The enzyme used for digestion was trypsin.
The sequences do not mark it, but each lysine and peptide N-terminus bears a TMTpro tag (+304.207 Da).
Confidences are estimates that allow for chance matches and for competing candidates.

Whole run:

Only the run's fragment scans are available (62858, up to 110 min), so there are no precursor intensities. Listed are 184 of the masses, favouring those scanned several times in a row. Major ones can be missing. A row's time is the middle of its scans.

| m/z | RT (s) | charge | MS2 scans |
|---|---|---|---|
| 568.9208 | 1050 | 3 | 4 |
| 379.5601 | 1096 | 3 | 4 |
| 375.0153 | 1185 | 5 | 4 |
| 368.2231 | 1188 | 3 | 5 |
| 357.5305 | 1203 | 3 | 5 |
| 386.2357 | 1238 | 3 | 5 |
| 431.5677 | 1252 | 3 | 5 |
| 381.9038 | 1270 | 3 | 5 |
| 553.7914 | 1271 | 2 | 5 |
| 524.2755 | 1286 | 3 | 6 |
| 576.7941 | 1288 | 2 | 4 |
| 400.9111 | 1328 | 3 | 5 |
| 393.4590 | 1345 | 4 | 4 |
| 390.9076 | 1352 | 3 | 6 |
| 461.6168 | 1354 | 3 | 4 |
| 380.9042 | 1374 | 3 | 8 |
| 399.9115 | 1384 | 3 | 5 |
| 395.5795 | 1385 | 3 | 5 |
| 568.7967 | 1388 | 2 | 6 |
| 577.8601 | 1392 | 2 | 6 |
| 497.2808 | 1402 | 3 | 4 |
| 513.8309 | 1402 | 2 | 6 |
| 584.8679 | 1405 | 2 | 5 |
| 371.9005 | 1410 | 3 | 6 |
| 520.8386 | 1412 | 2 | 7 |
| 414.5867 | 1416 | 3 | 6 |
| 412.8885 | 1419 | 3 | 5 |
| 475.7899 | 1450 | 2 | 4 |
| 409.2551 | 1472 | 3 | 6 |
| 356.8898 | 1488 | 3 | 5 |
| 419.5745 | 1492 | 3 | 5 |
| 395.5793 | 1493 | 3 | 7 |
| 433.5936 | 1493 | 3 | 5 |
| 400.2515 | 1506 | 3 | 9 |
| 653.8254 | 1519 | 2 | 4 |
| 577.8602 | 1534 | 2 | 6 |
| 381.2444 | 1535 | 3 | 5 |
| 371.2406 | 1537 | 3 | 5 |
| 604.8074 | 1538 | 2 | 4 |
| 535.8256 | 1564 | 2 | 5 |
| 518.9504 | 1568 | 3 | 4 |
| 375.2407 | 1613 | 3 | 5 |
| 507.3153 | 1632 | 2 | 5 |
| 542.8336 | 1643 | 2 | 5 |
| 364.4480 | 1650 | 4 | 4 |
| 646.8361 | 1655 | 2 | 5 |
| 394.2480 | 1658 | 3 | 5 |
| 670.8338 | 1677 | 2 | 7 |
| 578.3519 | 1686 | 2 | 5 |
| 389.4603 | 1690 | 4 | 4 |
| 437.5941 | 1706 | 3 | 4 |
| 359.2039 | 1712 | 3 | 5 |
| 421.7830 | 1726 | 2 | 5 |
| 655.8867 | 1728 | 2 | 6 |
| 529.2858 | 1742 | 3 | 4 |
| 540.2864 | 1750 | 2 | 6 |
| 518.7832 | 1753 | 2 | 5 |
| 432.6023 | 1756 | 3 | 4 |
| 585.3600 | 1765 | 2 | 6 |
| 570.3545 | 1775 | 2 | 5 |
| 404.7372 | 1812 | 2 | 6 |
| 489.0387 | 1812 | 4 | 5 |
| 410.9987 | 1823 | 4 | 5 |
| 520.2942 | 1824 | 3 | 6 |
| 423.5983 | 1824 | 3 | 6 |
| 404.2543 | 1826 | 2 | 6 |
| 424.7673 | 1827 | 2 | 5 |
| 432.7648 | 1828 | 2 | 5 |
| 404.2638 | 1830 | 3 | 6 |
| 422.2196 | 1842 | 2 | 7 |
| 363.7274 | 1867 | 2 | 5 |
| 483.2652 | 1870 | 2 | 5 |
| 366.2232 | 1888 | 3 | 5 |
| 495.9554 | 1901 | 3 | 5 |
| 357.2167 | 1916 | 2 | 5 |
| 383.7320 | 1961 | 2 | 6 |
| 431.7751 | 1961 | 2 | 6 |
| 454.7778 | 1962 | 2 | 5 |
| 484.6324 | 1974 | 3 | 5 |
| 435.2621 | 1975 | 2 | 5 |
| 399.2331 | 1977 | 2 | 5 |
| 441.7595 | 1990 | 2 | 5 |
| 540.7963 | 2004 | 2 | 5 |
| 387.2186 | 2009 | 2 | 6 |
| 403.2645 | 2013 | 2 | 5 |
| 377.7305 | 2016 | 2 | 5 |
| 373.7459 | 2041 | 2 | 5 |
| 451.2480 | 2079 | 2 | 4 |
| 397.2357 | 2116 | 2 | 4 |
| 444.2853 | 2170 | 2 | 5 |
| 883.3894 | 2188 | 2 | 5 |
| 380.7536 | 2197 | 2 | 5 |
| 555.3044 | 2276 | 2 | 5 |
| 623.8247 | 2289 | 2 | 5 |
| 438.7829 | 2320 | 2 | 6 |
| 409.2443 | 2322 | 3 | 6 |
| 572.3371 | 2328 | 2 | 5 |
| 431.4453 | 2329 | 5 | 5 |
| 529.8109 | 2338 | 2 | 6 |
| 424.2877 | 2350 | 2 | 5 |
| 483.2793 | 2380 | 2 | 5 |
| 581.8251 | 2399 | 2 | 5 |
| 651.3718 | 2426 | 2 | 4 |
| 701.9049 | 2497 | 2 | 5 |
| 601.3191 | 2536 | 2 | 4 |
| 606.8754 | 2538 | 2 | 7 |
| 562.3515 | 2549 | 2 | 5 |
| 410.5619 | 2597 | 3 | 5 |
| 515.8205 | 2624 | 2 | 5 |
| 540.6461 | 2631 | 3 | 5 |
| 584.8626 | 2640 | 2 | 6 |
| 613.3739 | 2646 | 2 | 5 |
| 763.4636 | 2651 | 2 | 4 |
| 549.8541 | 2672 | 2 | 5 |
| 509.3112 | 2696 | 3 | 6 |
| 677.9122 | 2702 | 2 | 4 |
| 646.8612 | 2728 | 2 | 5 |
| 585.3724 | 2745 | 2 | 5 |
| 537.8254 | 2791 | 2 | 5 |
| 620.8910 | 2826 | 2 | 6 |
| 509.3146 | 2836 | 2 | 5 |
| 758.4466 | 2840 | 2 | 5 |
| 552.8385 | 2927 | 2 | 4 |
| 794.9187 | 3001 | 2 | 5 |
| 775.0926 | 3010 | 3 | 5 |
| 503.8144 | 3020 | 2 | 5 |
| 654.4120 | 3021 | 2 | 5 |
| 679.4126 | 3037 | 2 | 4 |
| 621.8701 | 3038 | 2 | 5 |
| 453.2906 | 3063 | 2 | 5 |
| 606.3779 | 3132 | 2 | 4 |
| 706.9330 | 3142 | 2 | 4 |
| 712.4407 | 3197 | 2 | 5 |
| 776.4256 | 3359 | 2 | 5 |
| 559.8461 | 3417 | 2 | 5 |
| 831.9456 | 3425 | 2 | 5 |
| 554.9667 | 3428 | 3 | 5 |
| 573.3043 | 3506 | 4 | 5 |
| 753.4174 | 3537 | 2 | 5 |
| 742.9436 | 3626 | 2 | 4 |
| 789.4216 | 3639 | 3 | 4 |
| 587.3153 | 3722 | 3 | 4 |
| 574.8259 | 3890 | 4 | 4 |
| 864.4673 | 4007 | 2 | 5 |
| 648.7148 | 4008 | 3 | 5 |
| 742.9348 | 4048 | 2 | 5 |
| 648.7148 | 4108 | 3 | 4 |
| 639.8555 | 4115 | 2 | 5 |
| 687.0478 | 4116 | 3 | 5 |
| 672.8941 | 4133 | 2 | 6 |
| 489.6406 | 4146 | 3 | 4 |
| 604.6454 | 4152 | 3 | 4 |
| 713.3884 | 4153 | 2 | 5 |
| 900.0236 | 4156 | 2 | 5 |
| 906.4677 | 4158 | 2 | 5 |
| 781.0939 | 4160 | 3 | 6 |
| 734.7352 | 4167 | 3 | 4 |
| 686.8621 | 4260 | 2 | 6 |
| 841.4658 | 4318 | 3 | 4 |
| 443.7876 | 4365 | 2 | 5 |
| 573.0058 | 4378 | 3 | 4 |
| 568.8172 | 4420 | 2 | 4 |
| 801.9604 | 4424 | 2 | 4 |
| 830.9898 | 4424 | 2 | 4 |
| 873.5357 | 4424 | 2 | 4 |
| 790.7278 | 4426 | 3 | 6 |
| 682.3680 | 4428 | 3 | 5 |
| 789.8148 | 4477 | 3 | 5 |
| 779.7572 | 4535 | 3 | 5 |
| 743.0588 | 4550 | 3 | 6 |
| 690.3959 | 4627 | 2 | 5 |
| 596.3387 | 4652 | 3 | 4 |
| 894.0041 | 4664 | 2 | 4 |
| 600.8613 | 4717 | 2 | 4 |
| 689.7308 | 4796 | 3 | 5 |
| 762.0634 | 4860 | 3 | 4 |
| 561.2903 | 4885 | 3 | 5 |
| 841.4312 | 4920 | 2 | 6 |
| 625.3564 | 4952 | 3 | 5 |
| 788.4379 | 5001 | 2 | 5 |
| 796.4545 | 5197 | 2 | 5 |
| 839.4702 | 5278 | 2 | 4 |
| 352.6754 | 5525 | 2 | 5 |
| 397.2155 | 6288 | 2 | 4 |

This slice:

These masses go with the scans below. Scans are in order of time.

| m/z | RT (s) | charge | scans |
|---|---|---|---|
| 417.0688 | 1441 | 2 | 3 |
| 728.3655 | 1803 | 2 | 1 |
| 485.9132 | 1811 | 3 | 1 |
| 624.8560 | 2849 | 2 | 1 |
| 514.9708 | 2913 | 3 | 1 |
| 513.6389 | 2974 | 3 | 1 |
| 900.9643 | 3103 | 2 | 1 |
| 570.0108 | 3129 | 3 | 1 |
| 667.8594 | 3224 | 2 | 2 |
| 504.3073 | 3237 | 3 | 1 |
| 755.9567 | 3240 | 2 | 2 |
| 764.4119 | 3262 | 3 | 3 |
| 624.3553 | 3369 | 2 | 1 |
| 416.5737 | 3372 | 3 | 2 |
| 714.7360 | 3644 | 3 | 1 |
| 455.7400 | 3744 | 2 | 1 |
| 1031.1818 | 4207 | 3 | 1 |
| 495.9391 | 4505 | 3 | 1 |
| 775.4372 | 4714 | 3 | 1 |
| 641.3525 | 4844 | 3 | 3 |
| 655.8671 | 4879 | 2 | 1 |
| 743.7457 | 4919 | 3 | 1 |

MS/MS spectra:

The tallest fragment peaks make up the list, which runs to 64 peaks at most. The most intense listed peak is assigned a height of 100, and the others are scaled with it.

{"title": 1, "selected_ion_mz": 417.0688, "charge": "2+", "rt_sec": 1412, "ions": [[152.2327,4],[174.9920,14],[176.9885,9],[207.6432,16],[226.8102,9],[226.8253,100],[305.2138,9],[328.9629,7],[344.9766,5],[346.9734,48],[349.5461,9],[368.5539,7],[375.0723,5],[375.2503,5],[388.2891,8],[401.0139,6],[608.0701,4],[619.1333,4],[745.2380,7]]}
Peak labels: no assignments
Call: no reliable match

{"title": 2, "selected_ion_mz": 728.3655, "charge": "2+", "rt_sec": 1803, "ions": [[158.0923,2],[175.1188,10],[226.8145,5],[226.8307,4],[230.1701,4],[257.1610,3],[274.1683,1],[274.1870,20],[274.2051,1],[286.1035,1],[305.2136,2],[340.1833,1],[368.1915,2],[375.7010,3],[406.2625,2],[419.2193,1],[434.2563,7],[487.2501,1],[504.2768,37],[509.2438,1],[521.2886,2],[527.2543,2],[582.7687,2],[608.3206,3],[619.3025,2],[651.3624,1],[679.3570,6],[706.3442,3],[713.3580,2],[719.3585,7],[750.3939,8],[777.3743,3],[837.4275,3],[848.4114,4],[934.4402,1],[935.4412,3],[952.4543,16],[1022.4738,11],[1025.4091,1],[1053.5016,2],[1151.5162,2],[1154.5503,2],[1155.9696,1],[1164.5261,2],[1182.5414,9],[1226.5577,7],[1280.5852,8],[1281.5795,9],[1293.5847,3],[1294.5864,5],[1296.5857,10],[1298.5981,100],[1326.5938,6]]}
Peak labels:
175.1188	y1 +R
274.1870	y2 +V
504.2768	y4 +TE
619.3025	y5 +D
777.3743	y7 +AS
848.4114	y8 +A
935.4412	y9 +S
1022.4738	y10 +S
434.2563	b1 +E
521.2886	b2 +S
608.3206	b3 +S
679.3570	b4 +A
750.3939	b5 +A
837.4275	b6 +S
952.4543	b7 +D
1053.5016	b8 +T
1182.5414	b9 +E
158.0923	y1-NH3
257.1610	y2-NH3
487.2501	y4-NH3
934.4402	b7-H2O
1164.5261	b9-H2O
406.2625	a1
651.3624	a4
1154.5503	a9
719.3585	precursor-H2O^2
305.2136	tag ion
Call: ESSAASDTEVR
Reliability: secure, 99%

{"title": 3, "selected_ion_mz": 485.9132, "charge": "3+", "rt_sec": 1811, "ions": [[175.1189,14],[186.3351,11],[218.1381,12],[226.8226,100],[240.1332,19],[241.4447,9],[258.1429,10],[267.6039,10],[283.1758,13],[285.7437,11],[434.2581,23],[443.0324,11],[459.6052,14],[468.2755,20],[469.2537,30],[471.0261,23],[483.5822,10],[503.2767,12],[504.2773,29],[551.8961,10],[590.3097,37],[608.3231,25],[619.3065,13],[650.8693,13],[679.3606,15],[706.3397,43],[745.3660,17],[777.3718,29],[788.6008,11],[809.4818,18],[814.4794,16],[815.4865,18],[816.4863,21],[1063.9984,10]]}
Same neutral mass as scan 2, in a different charge state and at about the same time. Shared peaks include scan 2's b1, b3, b4, y1, y4, y5 and y7.
Peak labels:
175.1189	y1 +R
504.2773	y4 +TEV
619.3065	y5 +D
706.3397	y6 +S
777.3718	y7 +A
434.2581	b1 +E
608.3231	b3 +SS
679.3606	b4 +A
503.2767	b2-H2O
590.3097	b3-H2O
Call: ESSAASDTEVR
Reliability: secure, 99%

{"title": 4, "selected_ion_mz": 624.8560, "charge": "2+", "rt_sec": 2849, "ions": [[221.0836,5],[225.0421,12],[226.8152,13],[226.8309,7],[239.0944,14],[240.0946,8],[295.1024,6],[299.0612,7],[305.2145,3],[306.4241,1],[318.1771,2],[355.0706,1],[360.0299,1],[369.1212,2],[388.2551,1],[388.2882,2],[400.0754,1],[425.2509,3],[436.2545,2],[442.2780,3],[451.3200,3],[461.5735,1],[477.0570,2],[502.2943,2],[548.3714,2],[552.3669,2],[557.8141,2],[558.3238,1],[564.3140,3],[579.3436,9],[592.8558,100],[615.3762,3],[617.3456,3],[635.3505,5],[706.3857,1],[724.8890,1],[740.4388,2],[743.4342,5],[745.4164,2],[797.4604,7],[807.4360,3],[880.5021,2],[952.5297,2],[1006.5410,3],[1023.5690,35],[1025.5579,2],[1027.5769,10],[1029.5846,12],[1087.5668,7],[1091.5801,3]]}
Peak labels:
442.2780	y4
740.4388	y7 +GLQ
797.4604	y8 +G
807.4360	b5
425.2509	y4-NH3
502.2943	b3-CH4SO
615.3762	b4-CH4SO
743.4342	b5-CH4SO
592.8558	precursor-CH4SO^2
305.2145	tag ion
Call: M[Oxidation]GGLQPLGR
Reliability: probable, 90%

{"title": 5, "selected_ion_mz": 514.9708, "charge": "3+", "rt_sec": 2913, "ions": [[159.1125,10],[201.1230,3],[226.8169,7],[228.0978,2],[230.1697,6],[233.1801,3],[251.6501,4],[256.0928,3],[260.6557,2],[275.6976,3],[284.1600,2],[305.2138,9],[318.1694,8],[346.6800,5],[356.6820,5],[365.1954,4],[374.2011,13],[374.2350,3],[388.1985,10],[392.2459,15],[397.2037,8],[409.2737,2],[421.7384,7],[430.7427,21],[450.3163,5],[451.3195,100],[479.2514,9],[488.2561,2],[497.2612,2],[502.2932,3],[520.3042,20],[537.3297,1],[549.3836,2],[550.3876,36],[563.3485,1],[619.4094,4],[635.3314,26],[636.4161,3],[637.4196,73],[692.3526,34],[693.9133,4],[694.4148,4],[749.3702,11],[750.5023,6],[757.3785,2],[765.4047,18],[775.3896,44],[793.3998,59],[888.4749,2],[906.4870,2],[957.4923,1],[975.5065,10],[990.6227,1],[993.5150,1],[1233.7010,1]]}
Peak labels:
451.3195	y1 +K
550.3876	y2 +V
275.6976	y2^2
637.4196	y3 +S
750.5023	y4 +I
392.2459	b1 +S
520.3042	b2 +Q
635.3314	b3 +D
692.3526	b4 +G
793.3998	b5 +T
906.4870	b6 +I
993.5150	b7 +S
619.4094	y3-H2O
502.2932	b2-H2O
775.3896	b5-H2O
888.4749	b6-H2O
975.5065	b7-H2O
765.4047	a5
201.1230	internal IS
305.2138	tag ion
Call: SQDGTISVK
Reliability: secure, 99%

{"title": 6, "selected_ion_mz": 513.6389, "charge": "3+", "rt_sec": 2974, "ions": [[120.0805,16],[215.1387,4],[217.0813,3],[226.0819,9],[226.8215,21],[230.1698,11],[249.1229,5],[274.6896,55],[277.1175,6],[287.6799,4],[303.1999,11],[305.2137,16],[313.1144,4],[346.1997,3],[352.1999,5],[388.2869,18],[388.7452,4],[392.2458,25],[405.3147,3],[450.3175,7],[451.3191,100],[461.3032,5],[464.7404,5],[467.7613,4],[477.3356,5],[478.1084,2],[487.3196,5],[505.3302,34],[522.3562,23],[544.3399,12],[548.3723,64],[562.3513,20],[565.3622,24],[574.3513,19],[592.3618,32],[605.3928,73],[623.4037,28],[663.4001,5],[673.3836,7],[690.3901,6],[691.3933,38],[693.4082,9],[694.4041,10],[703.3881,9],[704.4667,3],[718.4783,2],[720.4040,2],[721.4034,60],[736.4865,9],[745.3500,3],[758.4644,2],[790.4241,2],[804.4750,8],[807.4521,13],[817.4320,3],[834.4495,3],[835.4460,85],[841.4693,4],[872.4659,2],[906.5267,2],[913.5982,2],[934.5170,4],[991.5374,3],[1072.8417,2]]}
Peak labels:
451.3191	y1 +K
548.3723	y2 +P
274.6896	y2^2
605.3928	y3 +G
303.1999	y3^2
704.4667	y4 +V
392.2458	b1 +S
505.3302	b2 +I
592.3618	b3 +S
721.4034	b4 +E
835.4460	b5 +N
934.5170	b6 +V
991.5374	b7 +G
487.3196	b2-H2O
574.3513	b3-H2O
703.3881	b4-H2O
817.4320	b5-H2O
477.3356	a2
693.4082	a4
807.4521	a5
217.0813	internal SE
305.2137	tag ion
Call: SISENVGPK
Reliability: secure, 99%

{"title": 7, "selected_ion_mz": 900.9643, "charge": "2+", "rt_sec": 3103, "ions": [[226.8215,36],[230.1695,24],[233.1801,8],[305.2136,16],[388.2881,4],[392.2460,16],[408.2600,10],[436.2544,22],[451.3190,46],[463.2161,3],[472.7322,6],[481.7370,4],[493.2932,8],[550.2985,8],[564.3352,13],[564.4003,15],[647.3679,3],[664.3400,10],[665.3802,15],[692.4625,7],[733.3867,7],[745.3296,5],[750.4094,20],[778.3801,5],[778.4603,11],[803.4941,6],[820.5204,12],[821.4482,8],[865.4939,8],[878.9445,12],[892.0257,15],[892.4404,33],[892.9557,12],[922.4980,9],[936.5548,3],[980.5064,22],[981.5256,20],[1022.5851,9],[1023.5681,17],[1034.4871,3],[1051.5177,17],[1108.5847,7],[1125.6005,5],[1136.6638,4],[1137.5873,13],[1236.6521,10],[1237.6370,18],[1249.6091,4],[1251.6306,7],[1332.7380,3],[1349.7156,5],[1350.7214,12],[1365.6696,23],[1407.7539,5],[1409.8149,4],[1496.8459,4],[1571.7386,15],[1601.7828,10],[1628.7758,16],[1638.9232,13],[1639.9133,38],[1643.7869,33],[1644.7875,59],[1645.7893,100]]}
Peak labels:
750.4094	y6
821.4482	y7 +A
922.4980	y8 +T
1137.5873	y10 +NT
1251.6306	y11 +N
1365.6696	y12 +N
436.2544	b1 +M
550.2985	b2 +N
664.3400	b3 +N
778.3801	b4 +N
1051.5177	b7 +TTA
1249.6091	b9 +PT
733.3867	y6-NH3
1034.4871	b7-NH3
408.2600	a1
892.4404	precursor-NH3^2
463.2161	internal PTYT
305.2136	tag ion
Call: MNNNTTAPTYTLR
Reliability: secure, 99%
Probable co-eluting peptide: STATLSDQQIK, charge 2, m/z 900.52; its peaks: y1 451.3190, b2 493.2932, y2 564.4003, b4 665.3802, y3 692.4625, b5 778.4603, y4 820.5204, b6 865.4939, y6 1022.5851, b8 1108.5847, b10 1349.7156

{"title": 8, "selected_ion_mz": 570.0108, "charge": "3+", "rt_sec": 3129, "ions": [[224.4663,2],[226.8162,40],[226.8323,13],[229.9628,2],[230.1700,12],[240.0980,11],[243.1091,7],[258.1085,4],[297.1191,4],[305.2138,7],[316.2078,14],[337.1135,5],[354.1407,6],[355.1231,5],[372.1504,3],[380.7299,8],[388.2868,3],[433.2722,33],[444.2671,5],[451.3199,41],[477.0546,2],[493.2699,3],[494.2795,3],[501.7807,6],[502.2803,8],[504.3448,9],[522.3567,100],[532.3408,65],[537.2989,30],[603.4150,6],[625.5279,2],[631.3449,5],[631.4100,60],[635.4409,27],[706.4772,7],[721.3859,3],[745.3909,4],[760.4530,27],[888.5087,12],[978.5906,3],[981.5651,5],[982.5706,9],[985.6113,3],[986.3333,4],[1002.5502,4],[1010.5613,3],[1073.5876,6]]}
Peak labels:
451.3199	y1 +K
522.3567	y2 +A
635.4409	y3 +I
706.4772	y4 +A
433.2722	b1 +Q
532.3408	b2 +V
631.4100	b3 +V
760.4530	b4 +E
888.5087	b5 +Q
1002.5502	b6 +N
1073.5876	b7 +A
504.3448	a2
603.4150	a3
240.0980	internal EQ-H2O
243.1091	internal QN
258.1085	internal EQ
354.1407	internal EQN-H2O
372.1504	internal EQN
305.2138	tag ion
Call: QVVEQNAIAK
Reliability: secure, 99%

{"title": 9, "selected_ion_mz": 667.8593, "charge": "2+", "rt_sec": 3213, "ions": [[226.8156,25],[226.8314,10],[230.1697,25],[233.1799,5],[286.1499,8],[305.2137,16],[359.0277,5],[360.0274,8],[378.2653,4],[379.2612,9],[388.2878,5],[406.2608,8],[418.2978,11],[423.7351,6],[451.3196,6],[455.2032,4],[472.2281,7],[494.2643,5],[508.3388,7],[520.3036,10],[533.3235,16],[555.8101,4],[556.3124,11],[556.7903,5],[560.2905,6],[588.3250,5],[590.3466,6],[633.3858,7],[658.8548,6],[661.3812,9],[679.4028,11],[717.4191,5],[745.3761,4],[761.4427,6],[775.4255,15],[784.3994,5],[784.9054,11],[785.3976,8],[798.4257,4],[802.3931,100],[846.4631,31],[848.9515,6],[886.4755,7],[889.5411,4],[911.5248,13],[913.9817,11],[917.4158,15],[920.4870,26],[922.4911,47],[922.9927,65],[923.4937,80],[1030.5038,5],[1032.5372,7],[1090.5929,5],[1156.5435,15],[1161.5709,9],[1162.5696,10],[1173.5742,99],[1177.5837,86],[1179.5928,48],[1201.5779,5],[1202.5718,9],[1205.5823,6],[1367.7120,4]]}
Peak labels:
560.2905	y4
745.3761	y6 +AN
802.3931	y7 +G
917.4158	y8 +D
418.2978	b1 +L
533.3235	b2 +D
590.3466	b3 +G
661.3812	b4 +A
775.4255	b5 +N
846.4631	b6 +A
1032.5372	b7 +W
286.1499	y2-NH3
472.2281	y3-NH3
633.3858	a4
658.8548	precursor-H2O^2
305.2137	tag ion
Call: LDGANAWQR
Reliability: secure, 99%

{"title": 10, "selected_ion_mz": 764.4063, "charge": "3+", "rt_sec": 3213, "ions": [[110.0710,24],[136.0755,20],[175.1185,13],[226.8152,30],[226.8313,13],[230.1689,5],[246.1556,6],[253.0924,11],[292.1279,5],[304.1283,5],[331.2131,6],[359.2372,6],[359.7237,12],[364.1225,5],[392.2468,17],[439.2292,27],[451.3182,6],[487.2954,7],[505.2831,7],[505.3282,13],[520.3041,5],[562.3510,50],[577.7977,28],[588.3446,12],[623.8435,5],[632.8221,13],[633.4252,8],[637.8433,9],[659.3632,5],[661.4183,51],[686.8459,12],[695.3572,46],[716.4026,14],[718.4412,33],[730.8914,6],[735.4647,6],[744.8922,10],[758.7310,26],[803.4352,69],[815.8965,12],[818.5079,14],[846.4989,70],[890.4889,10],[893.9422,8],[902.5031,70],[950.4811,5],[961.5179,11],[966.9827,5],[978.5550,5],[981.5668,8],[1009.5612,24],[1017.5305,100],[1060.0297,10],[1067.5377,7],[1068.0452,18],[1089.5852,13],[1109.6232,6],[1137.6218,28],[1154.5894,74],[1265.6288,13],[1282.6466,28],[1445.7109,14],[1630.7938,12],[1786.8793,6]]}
Peak labels:
175.1185	y1 +R
246.1556	y2 +A
359.2372	y3 +L
487.2954	y4 +Q
588.3446	y5 +T
716.4026	y6 +Q
803.4352	y7 +S
902.5031	y8 +V
1017.5305	y9 +D
1154.5894	y10 +H
577.7977	y10^2
1282.6466	y11 +Q
1445.7109	y12 +Y
1630.7938	y14 +GQ
815.8965	y14^2
1786.8793	y16 +GV
893.9422	y16^2
950.4811	y17^2 +I
392.2468	b1 +S
505.3282	b2 +I
562.3510	b3 +G
661.4183	b4 +V
718.4412	b5 +G
846.4989	b6 +Q
1009.5612	b7 +Y
1137.6218	b8 +Q
637.8433	b9^2 +H
695.3572	b10^2 +D
744.8922	b11^2 +V
966.9827	b15^2
1265.6288	y11-NH3
632.8221	y11-H2O^2
686.8459	b10-NH3^2
633.4252	a4
818.5079	a6
981.5668	a7
1109.6232	a8
758.7310	precursor-NH3^3
253.0924	internal HD
292.1279	internal QY
110.0710	immonium H
136.0755	immonium Y
Call: SIGVGQYQHDVSQTQLAR
Reliability: secure, 99%

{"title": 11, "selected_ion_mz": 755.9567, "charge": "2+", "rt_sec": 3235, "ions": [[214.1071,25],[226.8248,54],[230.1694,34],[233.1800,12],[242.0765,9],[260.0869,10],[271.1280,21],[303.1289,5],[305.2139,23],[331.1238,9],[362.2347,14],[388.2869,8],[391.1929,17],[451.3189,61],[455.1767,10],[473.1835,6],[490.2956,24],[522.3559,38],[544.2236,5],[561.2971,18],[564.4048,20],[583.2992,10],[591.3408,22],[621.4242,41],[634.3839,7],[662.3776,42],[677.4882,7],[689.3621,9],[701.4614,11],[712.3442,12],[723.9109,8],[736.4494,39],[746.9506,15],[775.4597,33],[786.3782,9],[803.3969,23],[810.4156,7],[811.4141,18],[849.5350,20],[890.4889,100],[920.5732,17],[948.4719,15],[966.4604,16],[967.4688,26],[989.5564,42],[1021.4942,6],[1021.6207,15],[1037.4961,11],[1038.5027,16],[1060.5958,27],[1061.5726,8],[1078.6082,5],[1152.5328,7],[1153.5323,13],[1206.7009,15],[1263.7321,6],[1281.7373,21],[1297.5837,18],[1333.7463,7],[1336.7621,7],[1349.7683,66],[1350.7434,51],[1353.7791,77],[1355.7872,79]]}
Peak labels:
451.3189	y1 +K
522.3559	y2 +A
621.4242	y3 +V
736.4494	y4 +D
849.5350	y5 +L
920.5732	y6 +A
1021.6207	y7 +T
362.2347	b1 +G
490.2956	b2 +Q
591.3408	b3 +T
662.3776	b4 +A
775.4597	b5 +L
890.4889	b6 +D
989.5564	b7 +V
1060.5958	b8 +A
634.3839	a4
746.9506	precursor-H2O^2
305.2139	tag ion
Call: GQTALDVAK
Reliability: secure, 99%
Probable co-eluting peptide: YDEVHLK, charge 2, m/z 756.44; its peaks: y2 564.4048, b2 583.2992, y3 701.4614, b3 712.3442, b4 811.4141, b5 948.4719

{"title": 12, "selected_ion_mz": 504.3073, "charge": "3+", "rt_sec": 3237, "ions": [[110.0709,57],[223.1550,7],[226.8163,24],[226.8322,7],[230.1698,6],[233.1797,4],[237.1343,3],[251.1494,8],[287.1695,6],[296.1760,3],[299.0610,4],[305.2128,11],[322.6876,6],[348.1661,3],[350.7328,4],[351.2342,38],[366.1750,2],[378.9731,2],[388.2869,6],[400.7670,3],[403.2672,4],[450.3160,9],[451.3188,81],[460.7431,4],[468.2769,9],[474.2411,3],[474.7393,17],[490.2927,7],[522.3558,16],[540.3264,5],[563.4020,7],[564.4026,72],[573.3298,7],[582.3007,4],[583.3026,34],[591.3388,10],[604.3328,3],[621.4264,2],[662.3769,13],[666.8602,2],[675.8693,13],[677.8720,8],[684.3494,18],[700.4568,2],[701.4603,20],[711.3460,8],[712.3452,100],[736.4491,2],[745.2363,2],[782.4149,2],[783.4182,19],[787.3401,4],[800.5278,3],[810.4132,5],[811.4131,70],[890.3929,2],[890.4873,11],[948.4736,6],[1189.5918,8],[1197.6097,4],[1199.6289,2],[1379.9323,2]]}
Same neutral mass as scan 11, in a different charge state and at about the same time. Recurring here: scan 11's b2, b3, b4, b6, y1, y2, y3 and y4.
Peak labels:
451.3188	y1 +K
522.3558	y2 +A
621.4264	y3 +V
736.4491	y4 +D
490.2927	b2 +GQ
591.3388	b3 +T
662.3769	b4 +A
890.4873	b6 +LD
573.3298	b3-H2O
305.2128	tag ion
Call: GQTALDVAK
Reliability: secure, 99%
Probable co-eluting peptide: YDEVHLK, charge 3, m/z 504.63; its peaks: y2 564.4026, b2 583.3026, y3 701.4603, b3 712.3452, y4 800.5278, b4 811.4131, b5 948.4736

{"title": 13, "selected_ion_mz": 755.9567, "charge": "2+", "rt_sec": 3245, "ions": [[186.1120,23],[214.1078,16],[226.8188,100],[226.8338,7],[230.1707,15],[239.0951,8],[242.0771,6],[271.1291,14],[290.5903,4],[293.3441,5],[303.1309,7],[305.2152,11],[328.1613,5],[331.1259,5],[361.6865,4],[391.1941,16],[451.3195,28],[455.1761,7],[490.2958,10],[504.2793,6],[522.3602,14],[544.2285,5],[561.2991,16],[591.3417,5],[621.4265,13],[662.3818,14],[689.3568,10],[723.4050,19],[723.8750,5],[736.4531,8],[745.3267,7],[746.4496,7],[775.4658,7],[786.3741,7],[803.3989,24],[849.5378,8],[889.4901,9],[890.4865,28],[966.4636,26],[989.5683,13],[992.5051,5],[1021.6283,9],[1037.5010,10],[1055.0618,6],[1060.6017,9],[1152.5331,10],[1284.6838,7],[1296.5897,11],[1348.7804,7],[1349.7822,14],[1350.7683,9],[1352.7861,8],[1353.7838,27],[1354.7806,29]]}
The same precursor as scan 11 and at about the same time. The peaks in common include scan 11's b7, b8, y1, y2, y3, y4, y5 and y7.
Peak labels:
451.3195	y1 +K
522.3602	y2 +A
621.4265	y3 +V
736.4531	y4 +D
849.5378	y5 +L
1021.6283	y7 +TA
490.2958	b2 +GQ
591.3417	b3 +T
662.3818	b4 +A
775.4658	b5 +L
890.4865	b6 +D
989.5683	b7 +V
1060.6017	b8 +A
305.2152	tag ion
Call: GQTALDVAK
Reliability: secure, 99%

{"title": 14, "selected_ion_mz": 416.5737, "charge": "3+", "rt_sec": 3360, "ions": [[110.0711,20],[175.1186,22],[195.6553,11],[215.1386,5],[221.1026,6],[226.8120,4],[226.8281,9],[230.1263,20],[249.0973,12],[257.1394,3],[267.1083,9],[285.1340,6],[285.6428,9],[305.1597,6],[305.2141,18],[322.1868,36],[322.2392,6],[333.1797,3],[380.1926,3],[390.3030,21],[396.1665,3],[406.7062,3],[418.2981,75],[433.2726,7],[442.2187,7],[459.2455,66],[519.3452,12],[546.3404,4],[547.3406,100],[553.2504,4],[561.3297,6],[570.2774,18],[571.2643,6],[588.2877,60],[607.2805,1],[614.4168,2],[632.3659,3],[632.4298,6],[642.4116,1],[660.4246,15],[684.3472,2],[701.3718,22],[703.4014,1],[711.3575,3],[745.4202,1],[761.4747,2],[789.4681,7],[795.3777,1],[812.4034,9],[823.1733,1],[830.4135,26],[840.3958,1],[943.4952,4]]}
Peak labels:
175.1186	y1 +R
322.1868	y2 +F
459.2455	y3 +H
230.1263	y3^2
588.2877	y4 +E
701.3718	y5 +I
830.4135	y6 +E
418.2981	b1 +I
547.3406	b2 +E
660.4246	b3 +I
789.4681	b4 +E
305.1597	y2-NH3
442.2187	y3-NH3
570.2774	y4-H2O
571.2643	y4-NH3
285.6428	y4-H2O^2
684.3472	y5-NH3
812.4034	y6-H2O
406.7062	y6-H2O^2
642.4116	b3-H2O
390.3030	a1
519.3452	a2
632.4298	a3
761.4747	a4
249.0973	internal EH-H2O
257.1394	internal HF-CO
267.1083	internal EH
285.1340	internal HF
380.1926	internal IEH
110.0711	immonium H
305.2141	tag ion
Call: IEIEHFR
Reliability: secure, 99%

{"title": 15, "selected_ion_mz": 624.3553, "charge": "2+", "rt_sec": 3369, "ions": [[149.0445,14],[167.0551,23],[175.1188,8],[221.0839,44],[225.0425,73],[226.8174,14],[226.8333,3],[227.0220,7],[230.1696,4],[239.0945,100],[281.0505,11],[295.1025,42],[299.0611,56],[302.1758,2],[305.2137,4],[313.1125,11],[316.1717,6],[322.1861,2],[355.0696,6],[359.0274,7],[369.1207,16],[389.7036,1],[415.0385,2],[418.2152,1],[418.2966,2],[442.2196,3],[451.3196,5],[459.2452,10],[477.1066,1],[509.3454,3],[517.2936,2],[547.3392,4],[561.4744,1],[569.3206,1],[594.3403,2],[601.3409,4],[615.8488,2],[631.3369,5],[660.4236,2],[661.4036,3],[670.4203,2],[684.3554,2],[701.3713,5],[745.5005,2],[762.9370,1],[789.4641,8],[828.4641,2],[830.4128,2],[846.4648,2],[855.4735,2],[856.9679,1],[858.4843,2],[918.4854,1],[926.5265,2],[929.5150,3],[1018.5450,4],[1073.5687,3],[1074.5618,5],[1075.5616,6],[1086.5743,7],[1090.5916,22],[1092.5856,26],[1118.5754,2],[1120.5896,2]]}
The same neutral mass as scan 14, at another charge and at about the same time. Shared peaks include scan 14's b2, b3, b4, y1, y2, y3, y5 and y6.
Peak labels:
175.1188	y1 +R
322.1861	y2 +F
459.2452	y3 +H
701.3713	y5 +IE
830.4128	y6 +E
418.2966	b1 +I
547.3392	b2 +E
660.4236	b3 +I
789.4641	b4 +E
926.5265	b5 +H
442.2196	y3-NH3
305.2137	tag ion
Call: IEIEHFR
Reliability: probable, 90%

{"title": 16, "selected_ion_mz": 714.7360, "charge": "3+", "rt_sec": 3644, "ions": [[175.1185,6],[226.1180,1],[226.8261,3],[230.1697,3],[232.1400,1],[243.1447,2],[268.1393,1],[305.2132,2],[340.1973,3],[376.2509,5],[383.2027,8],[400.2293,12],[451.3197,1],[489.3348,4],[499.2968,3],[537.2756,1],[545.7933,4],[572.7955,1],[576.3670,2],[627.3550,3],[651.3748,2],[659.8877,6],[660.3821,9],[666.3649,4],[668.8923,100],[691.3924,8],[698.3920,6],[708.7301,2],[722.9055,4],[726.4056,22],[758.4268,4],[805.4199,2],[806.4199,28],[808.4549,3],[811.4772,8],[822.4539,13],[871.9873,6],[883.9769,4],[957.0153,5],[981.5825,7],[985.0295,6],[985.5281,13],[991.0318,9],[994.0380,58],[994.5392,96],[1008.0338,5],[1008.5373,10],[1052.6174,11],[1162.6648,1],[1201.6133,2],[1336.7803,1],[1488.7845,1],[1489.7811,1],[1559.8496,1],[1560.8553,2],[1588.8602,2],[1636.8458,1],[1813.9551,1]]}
Peak labels:
175.1185	y1 +R
232.1400	y2 +G
400.2293	y4 +PA
499.2968	y5 +V
627.3550	y6 +Q
698.3920	y7 +A
811.4772	y8 +L
981.5825	y10 +GI
1052.6174	y11 +A
1336.7803	y13 +QR
668.8923	y13^2
726.4056	y14^2 +D
883.9769	y17^2 +LSD
376.2509	b1 +A
489.3348	b2 +L
576.3670	b3 +S
691.3924	b4 +D
806.4199	b5 +D
545.7933	b7^2 +QR
666.3649	b10^2 +AGI
722.9055	b11^2 +L
758.4268	b12^2 +A
822.4539	b13^2 +Q
871.9873	b14^2 +V
383.2027	y4-NH3
660.3821	y13-NH3^2
1636.8458	y16-NH3
537.2756	b7-NH3^2
572.7955	b8-NH3^2
1201.6133	b9-NH3
708.7301	precursor-H2O^3
226.1180	internal PAG
305.2132	tag ion
Call: ALSDDQRAGILAQVPAGR
Reliability: secure, 99%

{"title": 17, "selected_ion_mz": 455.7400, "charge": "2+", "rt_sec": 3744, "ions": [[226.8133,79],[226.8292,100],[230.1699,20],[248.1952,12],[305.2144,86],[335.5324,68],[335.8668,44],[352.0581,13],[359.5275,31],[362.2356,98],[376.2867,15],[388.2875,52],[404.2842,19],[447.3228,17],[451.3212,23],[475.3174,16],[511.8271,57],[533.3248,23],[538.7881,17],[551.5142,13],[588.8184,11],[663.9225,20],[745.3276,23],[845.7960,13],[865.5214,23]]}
Peak labels: no assignments
Call: unassigned

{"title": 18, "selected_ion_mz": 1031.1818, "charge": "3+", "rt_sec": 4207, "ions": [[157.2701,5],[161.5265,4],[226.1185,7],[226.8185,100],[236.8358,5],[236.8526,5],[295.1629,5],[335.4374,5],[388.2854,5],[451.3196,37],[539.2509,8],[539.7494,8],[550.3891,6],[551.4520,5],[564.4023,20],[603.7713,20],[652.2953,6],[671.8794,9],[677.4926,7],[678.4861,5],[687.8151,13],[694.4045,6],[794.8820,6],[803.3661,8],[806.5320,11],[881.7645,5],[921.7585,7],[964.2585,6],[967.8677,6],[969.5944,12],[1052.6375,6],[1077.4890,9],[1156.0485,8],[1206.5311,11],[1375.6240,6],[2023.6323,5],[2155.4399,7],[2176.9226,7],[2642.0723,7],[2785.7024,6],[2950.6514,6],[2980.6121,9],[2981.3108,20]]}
Peak labels:
451.3196	y1 +K
564.4023	y2 +I
677.4926	y3 +L
806.5320	y4 +E
969.5944	y5 +Y
1077.4890	b7
539.2509	b7^2
1206.5311	b8 +E
603.7713	b8^2
652.2953	b9^2 +P
687.8151	b10^2 +A
1052.6375	y6-CH4SO
803.3661	b12-NH3^2
539.7494	b7^2 isotope
Call: YGHNEGDEPAFTQPQM[Oxidation]YELIK
Reliability: probable, 90%

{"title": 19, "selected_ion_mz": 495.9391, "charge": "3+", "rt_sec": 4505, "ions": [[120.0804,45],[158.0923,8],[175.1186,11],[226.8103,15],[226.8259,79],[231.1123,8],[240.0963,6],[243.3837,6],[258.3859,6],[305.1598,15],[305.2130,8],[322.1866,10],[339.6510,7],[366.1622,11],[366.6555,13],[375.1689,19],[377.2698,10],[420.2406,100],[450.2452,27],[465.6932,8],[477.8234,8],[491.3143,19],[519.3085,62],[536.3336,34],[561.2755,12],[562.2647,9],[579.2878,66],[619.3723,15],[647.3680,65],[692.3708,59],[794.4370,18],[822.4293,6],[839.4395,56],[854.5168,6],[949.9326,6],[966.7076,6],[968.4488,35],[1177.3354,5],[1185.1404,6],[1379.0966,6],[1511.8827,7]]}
Peak labels:
175.1186	y1 +R
322.1866	y2 +F
450.2452	y3 +Q
579.2878	y4 +E
692.3708	y5 +I
839.4395	y6 +F
420.2406	b1 +D
519.3085	b2 +V
647.3680	b3 +Q
794.4370	b4 +F
158.0923	y1-NH3
305.1598	y2-NH3
561.2755	y4-H2O
562.2647	y4-NH3
491.3143	a2
619.3723	a3
120.0804	immonium F
305.2130	tag ion
Call: DVQFIEQFR
Reliability: secure, 99%

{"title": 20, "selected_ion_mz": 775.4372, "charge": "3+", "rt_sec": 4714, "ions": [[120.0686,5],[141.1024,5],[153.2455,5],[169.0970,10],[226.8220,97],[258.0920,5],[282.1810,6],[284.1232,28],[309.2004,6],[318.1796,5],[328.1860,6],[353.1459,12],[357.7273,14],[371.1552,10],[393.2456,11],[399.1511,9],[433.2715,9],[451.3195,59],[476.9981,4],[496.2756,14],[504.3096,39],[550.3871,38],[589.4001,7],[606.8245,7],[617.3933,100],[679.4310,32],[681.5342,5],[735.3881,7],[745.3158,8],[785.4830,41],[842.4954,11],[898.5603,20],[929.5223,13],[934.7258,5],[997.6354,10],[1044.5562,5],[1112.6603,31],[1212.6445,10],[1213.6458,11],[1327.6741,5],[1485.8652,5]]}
Peak labels:
451.3195	y1 +K
550.3871	y2 +V
679.4310	y3 +E
842.4954	y4 +Y
929.5223	y5 +S
1044.5562	y6 +D
1212.6445	y8 +PA
606.8245	y8^2
1327.6741	y9 +D
433.2715	b1 +Q
504.3096	b2 +A
617.3933	b3 +L
785.4830	b5 +PA
898.5603	b6 +I
997.6354	b7 +V
1112.6603	b8 +D
589.4001	a3
141.1024	internal PA-CO
169.0970	internal PA
282.1810	internal ALP
284.1232	internal DPA
328.1860	internal IVD
371.1552	internal PADS
399.1511	internal DPAD
496.2756	internal PAIVD
1213.6458	y8 isotope
Call: QALPAIVDPADSYEVK
Reliability: secure, 99%

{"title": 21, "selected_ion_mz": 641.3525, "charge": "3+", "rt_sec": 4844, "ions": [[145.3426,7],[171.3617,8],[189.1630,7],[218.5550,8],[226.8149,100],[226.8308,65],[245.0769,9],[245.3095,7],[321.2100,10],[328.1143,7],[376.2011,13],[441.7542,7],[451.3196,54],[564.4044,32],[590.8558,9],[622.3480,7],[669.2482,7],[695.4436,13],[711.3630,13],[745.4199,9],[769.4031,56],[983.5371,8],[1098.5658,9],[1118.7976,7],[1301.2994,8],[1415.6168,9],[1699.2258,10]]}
Peak labels:
451.3196	y1 +K
564.4044	y2 +I
695.4436	y3 +M
769.4031	b4
983.5371	b6 +LT
1098.5658	b7 +D
622.3480	b3-H2O
Call: FSTELTDEMIK
Reliability: secure, 99%

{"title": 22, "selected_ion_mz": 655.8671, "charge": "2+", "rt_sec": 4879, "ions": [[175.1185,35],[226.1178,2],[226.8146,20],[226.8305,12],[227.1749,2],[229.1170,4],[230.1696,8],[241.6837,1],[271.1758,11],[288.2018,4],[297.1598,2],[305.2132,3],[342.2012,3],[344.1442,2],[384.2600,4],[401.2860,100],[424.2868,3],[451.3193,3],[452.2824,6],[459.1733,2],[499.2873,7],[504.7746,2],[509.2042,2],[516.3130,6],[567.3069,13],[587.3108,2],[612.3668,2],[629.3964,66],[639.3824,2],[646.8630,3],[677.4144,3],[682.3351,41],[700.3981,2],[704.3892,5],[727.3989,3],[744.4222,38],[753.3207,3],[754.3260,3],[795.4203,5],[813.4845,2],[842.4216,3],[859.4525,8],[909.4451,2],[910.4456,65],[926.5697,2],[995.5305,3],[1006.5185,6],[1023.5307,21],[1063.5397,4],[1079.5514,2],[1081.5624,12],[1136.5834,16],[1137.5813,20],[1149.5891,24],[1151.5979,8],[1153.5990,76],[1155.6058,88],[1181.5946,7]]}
Peak labels:
175.1185	y1 +R
288.2018	y2 +L
401.2860	y3 +L
516.3130	y4 +D
629.3964	y5 +I
744.4222	y6 +D
859.4525	y7 +D
452.2824	b1 +F
567.3069	b2 +D
682.3351	b3 +D
795.4203	b4 +I
910.4456	b5 +D
1023.5307	b6 +L
271.1758	y2-NH3
384.2600	y3-NH3
499.2873	y4-NH3
612.3668	y5-NH3
727.3989	y6-NH3
842.4216	y7-NH3
424.2868	a1
995.5305	a6
646.8630	precursor-H2O^2
227.1749	internal LL
229.1170	internal DI
342.2012	internal IDL
344.1442	internal DDI
459.1733	internal DDID
305.2132	tag ion
Call: FDDIDLLR
Reliability: secure, 99%

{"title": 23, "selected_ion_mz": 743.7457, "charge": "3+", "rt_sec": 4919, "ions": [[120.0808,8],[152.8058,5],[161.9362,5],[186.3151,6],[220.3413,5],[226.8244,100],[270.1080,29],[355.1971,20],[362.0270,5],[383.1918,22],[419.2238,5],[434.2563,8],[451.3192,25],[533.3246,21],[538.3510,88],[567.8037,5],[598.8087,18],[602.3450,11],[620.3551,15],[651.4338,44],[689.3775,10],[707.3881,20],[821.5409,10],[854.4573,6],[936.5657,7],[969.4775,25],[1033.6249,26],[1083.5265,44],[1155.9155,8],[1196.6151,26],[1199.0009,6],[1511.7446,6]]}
Peak labels:
451.3192	y1 +K
538.3510	y2 +S
651.4338	y3 +I
821.5409	y5 +GL
936.5657	y6 +D
1033.6249	y7 +P
434.2563	b1 +E
533.3246	b2 +V
620.3551	b3 +S
707.3881	b4 +S
854.4573	b5 +F
969.4775	b6 +D
1083.5265	b7 +N
1196.6151	b8 +L
602.3450	b3-H2O
689.3775	b4-H2O
270.1080	internal PDG
383.1918	internal LPDG
120.0808	immonium F
Call: EVSSFDNLPDGLISK
Reliability: secure, 99%

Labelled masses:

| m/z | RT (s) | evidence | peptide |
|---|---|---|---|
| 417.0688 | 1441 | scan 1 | unknown |
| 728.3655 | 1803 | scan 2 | ESSAASDTEVR |
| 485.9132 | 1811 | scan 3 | ESSAASDTEVR |
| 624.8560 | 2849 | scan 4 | M[Oxidation]GGLQPLGR |
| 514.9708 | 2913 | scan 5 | SQDGTISVK |
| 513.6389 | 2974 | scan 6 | SISENVGPK |
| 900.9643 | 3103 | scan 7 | MNNNTTAPTYTLR |
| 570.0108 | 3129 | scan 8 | QVVEQNAIAK |
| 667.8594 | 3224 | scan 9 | LDGANAWQR |
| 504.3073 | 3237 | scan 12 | GQTALDVAK |
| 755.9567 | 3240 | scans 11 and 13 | GQTALDVAK |
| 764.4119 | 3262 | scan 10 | SIGVGQYQHDVSQTQLAR |
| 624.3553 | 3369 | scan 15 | IEIEHFR |
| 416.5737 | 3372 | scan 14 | IEIEHFR |
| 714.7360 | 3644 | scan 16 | ALSDDQRAGILAQVPAGR |
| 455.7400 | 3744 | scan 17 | unknown |
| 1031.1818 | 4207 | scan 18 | YGHNEGDEPAFTQPQM[Oxidation]YELIK |
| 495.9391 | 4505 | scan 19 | DVQFIEQFR |
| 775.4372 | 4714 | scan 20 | QALPAIVDPADSYEVK |
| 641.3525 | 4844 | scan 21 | FSTELTDEMIK |
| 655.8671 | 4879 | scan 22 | FDDIDLLR |
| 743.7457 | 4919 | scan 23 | EVSSFDNLPDGLISK |